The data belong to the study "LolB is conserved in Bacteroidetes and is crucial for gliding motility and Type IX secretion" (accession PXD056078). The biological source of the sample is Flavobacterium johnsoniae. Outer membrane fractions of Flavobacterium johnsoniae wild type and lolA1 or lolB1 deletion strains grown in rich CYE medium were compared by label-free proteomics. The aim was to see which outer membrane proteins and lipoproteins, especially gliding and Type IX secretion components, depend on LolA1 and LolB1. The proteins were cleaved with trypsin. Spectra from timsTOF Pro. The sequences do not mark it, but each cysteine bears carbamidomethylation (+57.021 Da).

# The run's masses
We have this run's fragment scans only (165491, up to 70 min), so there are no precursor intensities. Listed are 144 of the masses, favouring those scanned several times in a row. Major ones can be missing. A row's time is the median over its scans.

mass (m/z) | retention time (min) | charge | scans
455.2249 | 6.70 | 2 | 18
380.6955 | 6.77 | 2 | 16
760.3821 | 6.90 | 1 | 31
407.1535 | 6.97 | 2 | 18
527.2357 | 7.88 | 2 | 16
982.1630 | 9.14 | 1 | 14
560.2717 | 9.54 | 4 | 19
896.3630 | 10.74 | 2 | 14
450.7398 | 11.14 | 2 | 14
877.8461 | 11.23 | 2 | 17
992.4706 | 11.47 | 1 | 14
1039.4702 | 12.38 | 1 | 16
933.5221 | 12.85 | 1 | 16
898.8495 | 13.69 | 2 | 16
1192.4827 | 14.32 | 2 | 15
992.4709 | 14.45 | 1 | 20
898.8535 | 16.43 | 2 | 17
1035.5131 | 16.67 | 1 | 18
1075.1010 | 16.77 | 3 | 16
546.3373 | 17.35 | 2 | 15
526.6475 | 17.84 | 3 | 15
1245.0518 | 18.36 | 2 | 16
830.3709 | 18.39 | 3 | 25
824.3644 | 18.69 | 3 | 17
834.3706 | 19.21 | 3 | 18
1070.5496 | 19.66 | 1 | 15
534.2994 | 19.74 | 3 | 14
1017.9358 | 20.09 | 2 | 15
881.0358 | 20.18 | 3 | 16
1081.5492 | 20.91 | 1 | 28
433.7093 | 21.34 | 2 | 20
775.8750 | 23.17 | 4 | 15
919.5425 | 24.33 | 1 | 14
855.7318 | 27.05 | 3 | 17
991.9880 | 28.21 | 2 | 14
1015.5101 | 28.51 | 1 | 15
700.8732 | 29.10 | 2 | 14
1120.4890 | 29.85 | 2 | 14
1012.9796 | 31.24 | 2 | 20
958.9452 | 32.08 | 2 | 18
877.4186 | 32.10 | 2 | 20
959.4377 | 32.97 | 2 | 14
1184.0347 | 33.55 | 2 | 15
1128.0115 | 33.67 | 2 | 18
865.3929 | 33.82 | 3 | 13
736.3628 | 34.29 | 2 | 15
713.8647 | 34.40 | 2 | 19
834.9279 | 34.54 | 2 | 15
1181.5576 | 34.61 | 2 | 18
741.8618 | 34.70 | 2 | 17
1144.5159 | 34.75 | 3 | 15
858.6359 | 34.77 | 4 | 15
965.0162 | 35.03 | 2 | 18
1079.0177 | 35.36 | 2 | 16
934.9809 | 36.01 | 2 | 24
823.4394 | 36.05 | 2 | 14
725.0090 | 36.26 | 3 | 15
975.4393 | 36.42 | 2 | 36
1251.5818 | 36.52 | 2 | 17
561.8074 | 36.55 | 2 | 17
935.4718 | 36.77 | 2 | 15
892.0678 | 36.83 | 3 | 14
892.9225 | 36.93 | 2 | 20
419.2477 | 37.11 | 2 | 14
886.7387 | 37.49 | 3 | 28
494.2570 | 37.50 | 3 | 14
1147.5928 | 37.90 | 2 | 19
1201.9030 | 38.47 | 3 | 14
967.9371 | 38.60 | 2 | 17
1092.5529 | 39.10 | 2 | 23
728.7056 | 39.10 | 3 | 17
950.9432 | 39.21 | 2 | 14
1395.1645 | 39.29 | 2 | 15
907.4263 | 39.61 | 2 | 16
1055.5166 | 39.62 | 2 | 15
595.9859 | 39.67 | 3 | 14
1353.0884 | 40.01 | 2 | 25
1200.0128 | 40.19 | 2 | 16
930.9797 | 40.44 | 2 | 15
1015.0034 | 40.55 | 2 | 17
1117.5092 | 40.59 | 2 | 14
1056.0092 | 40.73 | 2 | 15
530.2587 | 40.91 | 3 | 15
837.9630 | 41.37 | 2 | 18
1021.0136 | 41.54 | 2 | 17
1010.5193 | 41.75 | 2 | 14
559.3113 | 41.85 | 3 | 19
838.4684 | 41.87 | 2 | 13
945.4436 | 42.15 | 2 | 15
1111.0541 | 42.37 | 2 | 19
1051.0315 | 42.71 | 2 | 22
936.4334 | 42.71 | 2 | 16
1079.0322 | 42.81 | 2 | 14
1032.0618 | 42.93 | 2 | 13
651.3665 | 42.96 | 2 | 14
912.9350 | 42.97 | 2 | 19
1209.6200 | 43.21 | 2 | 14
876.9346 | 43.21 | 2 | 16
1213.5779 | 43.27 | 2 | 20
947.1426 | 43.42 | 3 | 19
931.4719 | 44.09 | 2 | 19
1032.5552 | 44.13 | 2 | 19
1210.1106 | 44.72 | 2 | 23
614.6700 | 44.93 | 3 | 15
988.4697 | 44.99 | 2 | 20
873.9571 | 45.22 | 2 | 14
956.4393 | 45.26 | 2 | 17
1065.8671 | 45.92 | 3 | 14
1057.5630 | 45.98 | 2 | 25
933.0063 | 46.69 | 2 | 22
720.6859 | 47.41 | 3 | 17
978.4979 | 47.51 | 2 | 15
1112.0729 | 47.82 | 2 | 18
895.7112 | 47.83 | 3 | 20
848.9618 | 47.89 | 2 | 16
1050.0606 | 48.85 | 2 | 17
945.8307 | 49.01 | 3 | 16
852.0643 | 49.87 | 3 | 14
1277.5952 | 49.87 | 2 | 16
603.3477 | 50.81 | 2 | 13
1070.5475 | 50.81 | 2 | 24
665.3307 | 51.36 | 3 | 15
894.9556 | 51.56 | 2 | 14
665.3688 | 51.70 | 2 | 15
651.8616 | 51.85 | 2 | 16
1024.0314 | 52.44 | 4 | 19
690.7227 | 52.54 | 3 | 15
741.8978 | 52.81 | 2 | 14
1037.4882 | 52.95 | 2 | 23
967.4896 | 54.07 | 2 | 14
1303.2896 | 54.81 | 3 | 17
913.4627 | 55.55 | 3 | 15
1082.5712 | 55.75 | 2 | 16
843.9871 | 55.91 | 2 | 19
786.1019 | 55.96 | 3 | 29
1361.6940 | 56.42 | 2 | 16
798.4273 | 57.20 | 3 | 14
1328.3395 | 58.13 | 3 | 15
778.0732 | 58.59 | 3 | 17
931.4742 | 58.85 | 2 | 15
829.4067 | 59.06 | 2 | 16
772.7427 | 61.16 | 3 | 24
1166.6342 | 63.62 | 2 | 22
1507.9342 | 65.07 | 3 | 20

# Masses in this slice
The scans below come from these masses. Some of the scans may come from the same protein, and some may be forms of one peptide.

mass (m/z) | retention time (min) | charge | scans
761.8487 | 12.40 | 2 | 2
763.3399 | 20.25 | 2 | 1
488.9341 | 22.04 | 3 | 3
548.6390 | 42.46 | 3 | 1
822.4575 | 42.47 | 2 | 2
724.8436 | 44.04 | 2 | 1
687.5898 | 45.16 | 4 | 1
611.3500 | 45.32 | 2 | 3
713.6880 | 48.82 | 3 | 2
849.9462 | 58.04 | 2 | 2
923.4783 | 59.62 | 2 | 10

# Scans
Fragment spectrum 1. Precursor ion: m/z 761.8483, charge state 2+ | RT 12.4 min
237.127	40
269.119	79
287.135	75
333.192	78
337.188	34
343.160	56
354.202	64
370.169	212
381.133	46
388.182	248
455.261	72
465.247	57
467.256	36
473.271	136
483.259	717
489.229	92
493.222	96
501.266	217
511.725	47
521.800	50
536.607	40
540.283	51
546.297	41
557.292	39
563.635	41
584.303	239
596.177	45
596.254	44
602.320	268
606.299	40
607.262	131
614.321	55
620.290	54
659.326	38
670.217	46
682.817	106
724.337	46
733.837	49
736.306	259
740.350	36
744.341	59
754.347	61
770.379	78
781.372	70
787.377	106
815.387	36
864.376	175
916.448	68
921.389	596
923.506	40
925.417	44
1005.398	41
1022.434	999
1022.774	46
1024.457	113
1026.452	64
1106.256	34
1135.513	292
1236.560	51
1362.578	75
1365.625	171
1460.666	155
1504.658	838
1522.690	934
Candidate sequences:
* GTQTITGQENCSAR | 0.99
From: Hypothetical lipoprotein (Fjoh_3831, A5FD71)
Interpreted peaks:
b3: 287.135
y3: 333.192
b4-H2O: 370.169
b4: 388.182
a5: 473.271
b5-H2O: 483.259
y4: 493.222
b5: 501.266
y9++: 511.725
b6-H2O: 584.303
b6: 602.320
y5: 607.262
b7: 659.326
y12++: 682.817
y13-H2O++: 724.337
y6: 736.306
b8-NH3: 770.379
y7: 864.376
b9: 916.448
y8: 921.389
y9-NH3: 1005.398
y9: 1022.434
y10: 1135.513
y11: 1236.560
precursor: 1522.690

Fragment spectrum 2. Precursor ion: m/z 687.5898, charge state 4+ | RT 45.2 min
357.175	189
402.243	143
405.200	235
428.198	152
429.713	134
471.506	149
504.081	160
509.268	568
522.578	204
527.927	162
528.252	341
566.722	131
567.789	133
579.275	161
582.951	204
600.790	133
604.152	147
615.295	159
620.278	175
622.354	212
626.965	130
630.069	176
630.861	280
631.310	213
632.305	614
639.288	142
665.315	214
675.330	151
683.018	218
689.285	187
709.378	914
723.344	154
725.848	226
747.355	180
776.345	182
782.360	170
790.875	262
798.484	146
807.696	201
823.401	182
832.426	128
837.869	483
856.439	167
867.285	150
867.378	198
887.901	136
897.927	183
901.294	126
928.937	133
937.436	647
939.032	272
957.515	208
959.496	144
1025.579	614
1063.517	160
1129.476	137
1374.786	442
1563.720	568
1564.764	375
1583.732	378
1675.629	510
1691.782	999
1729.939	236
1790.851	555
Candidate sequences:
* YSTEKDVFDHLNNQVTFSLGASFK | 0.90
From: Outer membrane protein beta-barrel domain-containing protein (SAMN05444388_10882, A0A1M5RBA5)
Interpreted peaks:
y5: 509.268
y6: 622.354
b16+++: 631.310
y7: 709.378
b13++: 782.360
b7: 823.401
b14-NH3++: 837.869
b16-H2O++: 937.436
y9: 957.515
b18++: 1063.517
b13: 1563.720
b14: 1691.782
b15: 1790.851

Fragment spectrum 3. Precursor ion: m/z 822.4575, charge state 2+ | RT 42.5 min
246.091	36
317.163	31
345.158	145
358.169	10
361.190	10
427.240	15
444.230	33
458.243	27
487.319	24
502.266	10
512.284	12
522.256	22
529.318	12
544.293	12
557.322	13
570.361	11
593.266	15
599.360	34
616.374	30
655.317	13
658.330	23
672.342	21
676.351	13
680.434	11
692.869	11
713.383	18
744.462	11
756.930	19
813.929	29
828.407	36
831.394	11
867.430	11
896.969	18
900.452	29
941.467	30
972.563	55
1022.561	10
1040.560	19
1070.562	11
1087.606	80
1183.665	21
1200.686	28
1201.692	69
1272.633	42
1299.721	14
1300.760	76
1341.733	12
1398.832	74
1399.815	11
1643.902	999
Candidate sequences:
* MNVVLDDIKENIIK | 0.99
From: Hypothetical lipoprotein (Fjoh_3831, A5FD71)
Interpreted peaks:
b2: 246.091
a3: 317.163
b3: 345.158
b4: 444.230
y4: 487.319
a5: 529.318
y9++: 544.293
b5: 557.322
y5: 616.374
b6-NH3: 655.317
b6: 672.342
b12++: 692.869
y6: 744.462
y13++: 756.930
precursor-NH3++: 813.929
b8: 900.452
y8: 972.563
y9-NH3: 1070.562
y9: 1087.606
y10-NH3: 1183.665
y10: 1200.686
y12: 1398.832
precursor: 1643.902

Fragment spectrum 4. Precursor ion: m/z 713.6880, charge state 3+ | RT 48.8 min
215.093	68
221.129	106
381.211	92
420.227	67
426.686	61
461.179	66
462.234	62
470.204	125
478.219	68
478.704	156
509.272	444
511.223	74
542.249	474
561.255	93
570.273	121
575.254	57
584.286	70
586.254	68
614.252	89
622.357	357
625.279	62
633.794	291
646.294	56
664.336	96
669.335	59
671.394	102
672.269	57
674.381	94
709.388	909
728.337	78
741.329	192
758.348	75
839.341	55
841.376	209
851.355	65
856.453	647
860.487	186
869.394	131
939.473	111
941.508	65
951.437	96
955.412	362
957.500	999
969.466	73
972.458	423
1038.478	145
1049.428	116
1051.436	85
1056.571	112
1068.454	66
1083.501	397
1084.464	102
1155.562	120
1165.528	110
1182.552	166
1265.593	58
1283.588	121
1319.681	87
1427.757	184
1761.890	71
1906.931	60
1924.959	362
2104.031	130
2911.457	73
Compared with scan 2, the neutral mass is about 608.29 Da lighter. Shared peaks include scan 2's y5, y6, y7 and y9. Moved by the same mass, divided by the ion's charge: that scan's b13 to 955.412 (b8 here), b13++ to 478.219 (b8++ here), b14 to 1083.501 (b9 here), b15 to 1182.552 (b10 here).
Candidate sequences:
* DVFDHLNNQVTFSLGASFK | 0.99
From: Outer membrane protein beta-barrel domain-containing protein (SAMN05444388_10882, A0A1M5RBA5)
Interpreted peaks:
y3: 381.211
b8++: 478.219
y5: 509.272
b9++: 542.249
b5: 614.252
y6: 622.357
b11-NH3++: 633.794
y7: 709.388
b7: 841.376
y8: 856.453
b8: 955.412
y9: 957.500
y10: 1056.571
b9: 1083.501
b10-NH3: 1165.528
b10: 1182.552
b11-H2O: 1265.593
b11: 1283.588
y17-H2O: 1906.931
y17: 1924.959

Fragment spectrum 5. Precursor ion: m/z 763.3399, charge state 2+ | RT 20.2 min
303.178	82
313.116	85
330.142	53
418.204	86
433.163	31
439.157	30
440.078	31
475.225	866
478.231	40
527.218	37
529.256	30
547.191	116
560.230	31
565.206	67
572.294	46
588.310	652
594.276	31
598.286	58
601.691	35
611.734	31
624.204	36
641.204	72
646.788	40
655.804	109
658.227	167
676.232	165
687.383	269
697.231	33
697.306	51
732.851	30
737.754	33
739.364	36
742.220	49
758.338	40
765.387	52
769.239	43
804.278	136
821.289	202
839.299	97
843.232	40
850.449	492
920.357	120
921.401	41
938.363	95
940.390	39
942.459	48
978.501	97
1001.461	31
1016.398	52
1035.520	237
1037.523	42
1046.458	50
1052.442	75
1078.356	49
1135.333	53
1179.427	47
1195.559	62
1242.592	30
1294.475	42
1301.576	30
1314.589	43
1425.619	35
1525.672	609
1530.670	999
Candidate sequences:
* ESNCGQYVIGDQR | 0.99
From: Hypothetical lipoprotein (Fjoh_3831, A5FD71)
Interpreted peaks:
y2: 303.178
b3-H2O: 313.116
y3: 418.204
y4: 475.225
y5: 588.310
y10++: 598.286
y11-NH3++: 646.788
b6-H2O: 658.227
b6: 676.232
y6: 687.383
b7-H2O: 821.289
b7: 839.299
y7: 850.449
b8-H2O: 920.357
b8: 938.363
y8: 978.501
y9: 1035.520
y10: 1195.559
precursor: 1525.672

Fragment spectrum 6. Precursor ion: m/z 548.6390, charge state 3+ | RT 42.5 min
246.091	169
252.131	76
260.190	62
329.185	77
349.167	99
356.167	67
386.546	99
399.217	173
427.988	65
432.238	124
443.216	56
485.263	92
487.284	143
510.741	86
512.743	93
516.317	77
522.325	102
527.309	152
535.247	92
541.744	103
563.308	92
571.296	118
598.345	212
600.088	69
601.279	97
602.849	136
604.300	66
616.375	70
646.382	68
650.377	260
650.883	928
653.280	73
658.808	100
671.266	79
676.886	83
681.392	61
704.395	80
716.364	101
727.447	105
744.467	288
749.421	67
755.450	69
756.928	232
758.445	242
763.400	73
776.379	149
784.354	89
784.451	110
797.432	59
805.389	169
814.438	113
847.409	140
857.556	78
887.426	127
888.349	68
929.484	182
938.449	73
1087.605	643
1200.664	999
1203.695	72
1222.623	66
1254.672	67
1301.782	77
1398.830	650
The same neutral mass as scan 3, at another charge and at about the same time. The peaks in common include scan 3's b2, y5, y6, y9, y10, y12 and y13++.
Candidate sequences:
* MNVVLDDIKENIIK | 0.99
From: Hypothetical lipoprotein (Fjoh_3831, A5FD71)
Interpreted peaks:
b2: 246.091
int. VLDD: 443.216
y5-H2O: 598.345
y5: 616.375
y11++: 650.377
y6-NH3: 727.447
y6: 744.467
b13++: 749.421
y13++: 756.928
y7: 857.556
y9: 1087.605
y10: 1200.664
y12: 1398.830

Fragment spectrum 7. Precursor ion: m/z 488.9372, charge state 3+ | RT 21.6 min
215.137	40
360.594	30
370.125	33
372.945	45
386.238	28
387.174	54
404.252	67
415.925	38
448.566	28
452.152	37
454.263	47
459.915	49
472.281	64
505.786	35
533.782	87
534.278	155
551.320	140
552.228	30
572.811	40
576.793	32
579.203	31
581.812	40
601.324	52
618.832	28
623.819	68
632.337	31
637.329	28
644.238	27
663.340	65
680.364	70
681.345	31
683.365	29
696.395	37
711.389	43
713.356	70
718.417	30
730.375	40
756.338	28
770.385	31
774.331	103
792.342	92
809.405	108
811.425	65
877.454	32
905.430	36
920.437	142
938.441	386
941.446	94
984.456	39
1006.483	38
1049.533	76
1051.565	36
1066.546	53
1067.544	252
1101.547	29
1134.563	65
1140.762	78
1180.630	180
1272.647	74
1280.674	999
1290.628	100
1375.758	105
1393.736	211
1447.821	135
Candidate sequences:
* ALTLKEEEFEKK | 0.99
From: Hypothetical lipoprotein (Fjoh_3831, A5FD71)
Interpreted peaks:
y3-H2O: 386.238
y3: 404.252
int. TLKE: 472.281
y8++: 533.782
y4: 551.320
y9-NH3++: 581.812
y5-NH3: 663.340
y5: 680.364
y6: 809.405
y7-H2O: 920.437
y7: 938.441
y8: 1066.546
y10: 1280.674
y11-H2O: 1375.758

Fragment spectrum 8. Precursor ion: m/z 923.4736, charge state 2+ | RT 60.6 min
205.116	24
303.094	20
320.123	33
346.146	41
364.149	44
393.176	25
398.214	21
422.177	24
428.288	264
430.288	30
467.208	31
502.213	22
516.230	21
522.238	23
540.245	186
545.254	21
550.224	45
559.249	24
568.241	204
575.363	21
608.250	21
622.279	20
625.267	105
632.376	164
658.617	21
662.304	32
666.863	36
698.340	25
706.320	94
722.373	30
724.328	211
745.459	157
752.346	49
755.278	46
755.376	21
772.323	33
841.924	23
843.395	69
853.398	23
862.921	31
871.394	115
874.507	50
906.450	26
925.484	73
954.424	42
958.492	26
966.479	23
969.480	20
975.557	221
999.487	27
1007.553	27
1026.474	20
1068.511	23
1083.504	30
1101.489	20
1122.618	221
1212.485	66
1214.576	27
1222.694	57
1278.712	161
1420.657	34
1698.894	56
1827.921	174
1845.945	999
Candidate sequences:
* FTDGFGVFTELGFPIAK | 0.50
* FTDGFGVFTEIGFPIAK | 0.50
From: Outer membrane protein beta-barrel domain-containing protein (SAMN05444388_10882, A0A1M5RBA5)
Interpreted peaks (top candidate):
int. DGF: 320.123
b3-H2O: 346.146
b3: 364.149
y4: 428.288
a5: 540.245
b5-H2O: 550.224
b5: 568.241
y5: 575.363
b6: 625.267
y6: 632.376
b7-H2O: 706.320
b7: 724.328
y7: 745.459
b8-H2O: 853.398
b8: 871.394
y8: 874.507
b9-H2O: 954.424
y9: 975.557
b10: 1101.489
y10: 1122.618
b11: 1214.576
y12: 1278.712
y16: 1698.894
precursor: 1845.945

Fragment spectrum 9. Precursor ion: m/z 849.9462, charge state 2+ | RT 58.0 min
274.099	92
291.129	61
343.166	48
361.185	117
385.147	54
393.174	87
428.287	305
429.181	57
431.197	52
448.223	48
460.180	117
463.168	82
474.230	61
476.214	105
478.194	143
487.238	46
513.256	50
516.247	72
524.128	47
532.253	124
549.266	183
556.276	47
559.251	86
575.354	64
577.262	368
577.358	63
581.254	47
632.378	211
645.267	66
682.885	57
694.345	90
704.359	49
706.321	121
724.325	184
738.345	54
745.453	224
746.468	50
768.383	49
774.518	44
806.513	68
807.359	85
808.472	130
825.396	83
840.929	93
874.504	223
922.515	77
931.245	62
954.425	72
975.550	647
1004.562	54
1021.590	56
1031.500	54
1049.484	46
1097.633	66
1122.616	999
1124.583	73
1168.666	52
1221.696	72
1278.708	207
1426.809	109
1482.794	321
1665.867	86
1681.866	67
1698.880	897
Candidate sequences:
* TDGFGVFTELGFPIAK | 0.50
* TDGFGVFTEIGFPIAK | 0.50
From: Outer membrane protein beta-barrel domain-containing protein (SAMN05444388_10882, A0A1M5RBA5)
Interpreted peaks (top candidate):
b3: 274.099
int. GFGV: 361.185
y4: 428.287
b5-H2O: 460.180
b5: 478.194
a6: 549.266
b6-H2O: 559.251
y5: 575.354
b6: 577.262
y6: 632.378
b7-H2O: 706.321
b7: 724.325
y7: 745.453
b8-H2O: 807.359
precursor-H2O++: 840.929
y8: 874.504
b9: 954.425
y9: 975.550
b10-H2O: 1049.484
y10: 1122.616
y11: 1221.696
y12: 1278.708
y14: 1482.794
precursor: 1698.880

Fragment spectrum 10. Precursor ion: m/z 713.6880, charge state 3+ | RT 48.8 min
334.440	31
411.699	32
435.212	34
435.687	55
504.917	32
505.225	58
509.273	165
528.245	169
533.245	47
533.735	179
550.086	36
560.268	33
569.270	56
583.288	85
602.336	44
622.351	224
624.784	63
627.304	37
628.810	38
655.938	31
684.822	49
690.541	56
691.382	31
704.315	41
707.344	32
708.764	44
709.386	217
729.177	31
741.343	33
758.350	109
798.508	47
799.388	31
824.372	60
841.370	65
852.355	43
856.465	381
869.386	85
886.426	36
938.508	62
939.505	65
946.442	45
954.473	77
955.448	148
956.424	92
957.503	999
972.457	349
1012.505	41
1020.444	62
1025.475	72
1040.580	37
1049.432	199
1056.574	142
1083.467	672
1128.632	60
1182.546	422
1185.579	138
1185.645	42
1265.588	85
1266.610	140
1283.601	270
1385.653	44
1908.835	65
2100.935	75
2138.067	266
Same precursor as scan 4 and at about the same time. Shared peaks include that scan's b10, b11, y5, y6, y7, y8, y9 and y10.
Candidate sequences:
* DVFDHLNNQVTFSLGASFK | 0.90
From: Outer membrane protein beta-barrel domain-containing protein (SAMN05444388_10882, A0A1M5RBA5)
Interpreted peaks:
y5: 509.273
b9-H2O++: 533.245
b9-NH3++: 533.735
y6: 622.351
y7-H2O: 691.382
y7: 709.386
b7-NH3: 824.372
b7: 841.370
y8: 856.465
y9-H2O: 939.505
y17-NH3++: 954.473
y9: 957.503
y18++: 1012.505
y10: 1056.574
b9: 1083.467
b10: 1182.546
b11-H2O: 1265.588
b11: 1283.601

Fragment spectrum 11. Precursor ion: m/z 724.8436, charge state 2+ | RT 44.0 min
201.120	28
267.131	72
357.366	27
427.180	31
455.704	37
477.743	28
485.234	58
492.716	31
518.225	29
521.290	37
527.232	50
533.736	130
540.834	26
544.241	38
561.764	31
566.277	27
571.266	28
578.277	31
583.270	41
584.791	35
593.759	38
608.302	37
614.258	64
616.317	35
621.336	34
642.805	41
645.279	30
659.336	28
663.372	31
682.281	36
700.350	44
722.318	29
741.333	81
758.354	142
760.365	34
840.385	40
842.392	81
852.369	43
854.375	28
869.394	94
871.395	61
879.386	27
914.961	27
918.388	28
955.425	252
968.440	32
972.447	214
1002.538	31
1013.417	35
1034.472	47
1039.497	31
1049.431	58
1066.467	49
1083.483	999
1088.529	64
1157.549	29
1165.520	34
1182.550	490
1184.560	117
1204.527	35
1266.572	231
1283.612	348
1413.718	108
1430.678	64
Compared with scan 4, the neutral mass is about 690.37 Da lighter. Recurring here: scan 4's b5, b8, b9 and b10. Moved by the same mass: that scan's y9 to 267.131 (y2 here).
Candidate sequences:
* DVFDHLNNQVTF | 0.99
From: Outer membrane protein beta-barrel domain-containing protein (SAMN05444388_10882, A0A1M5RBA5)
Interpreted peaks:
y2: 267.131
y8-H2O++: 477.743
b9-NH3++: 533.736
b10-NH3++: 583.270
y5: 608.302
b5: 614.258
b8: 955.425
b9: 1083.483
b10-NH3: 1165.520
b10: 1182.550
b11-NH3: 1266.572

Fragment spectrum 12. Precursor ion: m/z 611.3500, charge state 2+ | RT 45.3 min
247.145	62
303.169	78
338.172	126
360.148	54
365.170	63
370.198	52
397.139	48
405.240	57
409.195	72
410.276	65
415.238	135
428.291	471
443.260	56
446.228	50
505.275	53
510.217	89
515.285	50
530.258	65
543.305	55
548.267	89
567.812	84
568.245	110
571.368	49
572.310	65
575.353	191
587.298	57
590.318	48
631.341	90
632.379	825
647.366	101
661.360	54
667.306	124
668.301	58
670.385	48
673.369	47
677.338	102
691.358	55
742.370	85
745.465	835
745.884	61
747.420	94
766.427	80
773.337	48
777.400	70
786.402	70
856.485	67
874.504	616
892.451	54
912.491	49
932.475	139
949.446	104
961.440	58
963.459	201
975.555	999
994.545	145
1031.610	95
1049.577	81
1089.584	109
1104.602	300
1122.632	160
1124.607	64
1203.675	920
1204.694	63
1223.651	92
Candidate sequences:
* VFTELGFPIAK | 0.50
* VFTEIGFPIAK | 0.50
From: Outer membrane protein beta-barrel domain-containing protein (SAMN05444388_10882, A0A1M5RBA5)
Interpreted peaks (top candidate):
b2: 247.145
y4-H2O: 410.276
int. LGFP: 415.238
y4: 428.291
b5-H2O: 572.310
y5: 575.353
b5: 590.318
y6: 632.379
y7: 745.465
y8-H2O: 856.485
y8: 874.504
y9: 975.555
y10-H2O: 1104.602
y10: 1122.632

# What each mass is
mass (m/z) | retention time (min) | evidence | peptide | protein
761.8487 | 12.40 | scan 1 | GTQTITGQENCSAR | Hypothetical lipoprotein (A5FD71)
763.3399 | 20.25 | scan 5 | ESNCGQYVIGDQR | Hypothetical lipoprotein (A5FD71)
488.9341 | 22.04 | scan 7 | ALTLKEEEFEKK | Hypothetical lipoprotein (A5FD71)
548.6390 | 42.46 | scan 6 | MNVVLDDIKENIIK | Hypothetical lipoprotein (A5FD71)
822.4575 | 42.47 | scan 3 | MNVVLDDIKENIIK | Hypothetical lipoprotein (A5FD71)
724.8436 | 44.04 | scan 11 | DVFDHLNNQVTF | Outer membrane protein beta-barrel domain-containing protein (A0A1M5RBA5)
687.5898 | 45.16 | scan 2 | YSTEKDVFDHLNNQVTFSLGASFK | Outer membrane protein beta-barrel domain-containing protein (A0A1M5RBA5)
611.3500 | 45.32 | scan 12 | VFTELGFPIAK (I or L uncertain) | Outer membrane protein beta-barrel domain-containing protein (A0A1M5RBA5)
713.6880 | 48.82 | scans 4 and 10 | DVFDHLNNQVTFSLGASFK | Outer membrane protein beta-barrel domain-containing protein (A0A1M5RBA5)
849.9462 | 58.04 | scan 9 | TDGFGVFTELGFPIAK (I or L uncertain) | Outer membrane protein beta-barrel domain-containing protein (A0A1M5RBA5)
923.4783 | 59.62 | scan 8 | FTDGFGVFTELGFPIAK (I or L uncertain) | Outer membrane protein beta-barrel domain-containing protein (A0A1M5RBA5)

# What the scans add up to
- Scans 1, 3, 5, 6 and 7: 4 peptides of Hypothetical lipoprotein (Fjoh_3831, A5FD71). These scans cover residues 31-42, 89-101 and 153-180 of its 191 residues.
- Scans 2, 4, 8, 9, 10, 11 and 12: 6 peptides of Outer membrane protein beta-barrel domain-containing protein (SAMN05444388_10882, A0A1M5RBA5). These scans cover residues 135-175 of its 177 residues.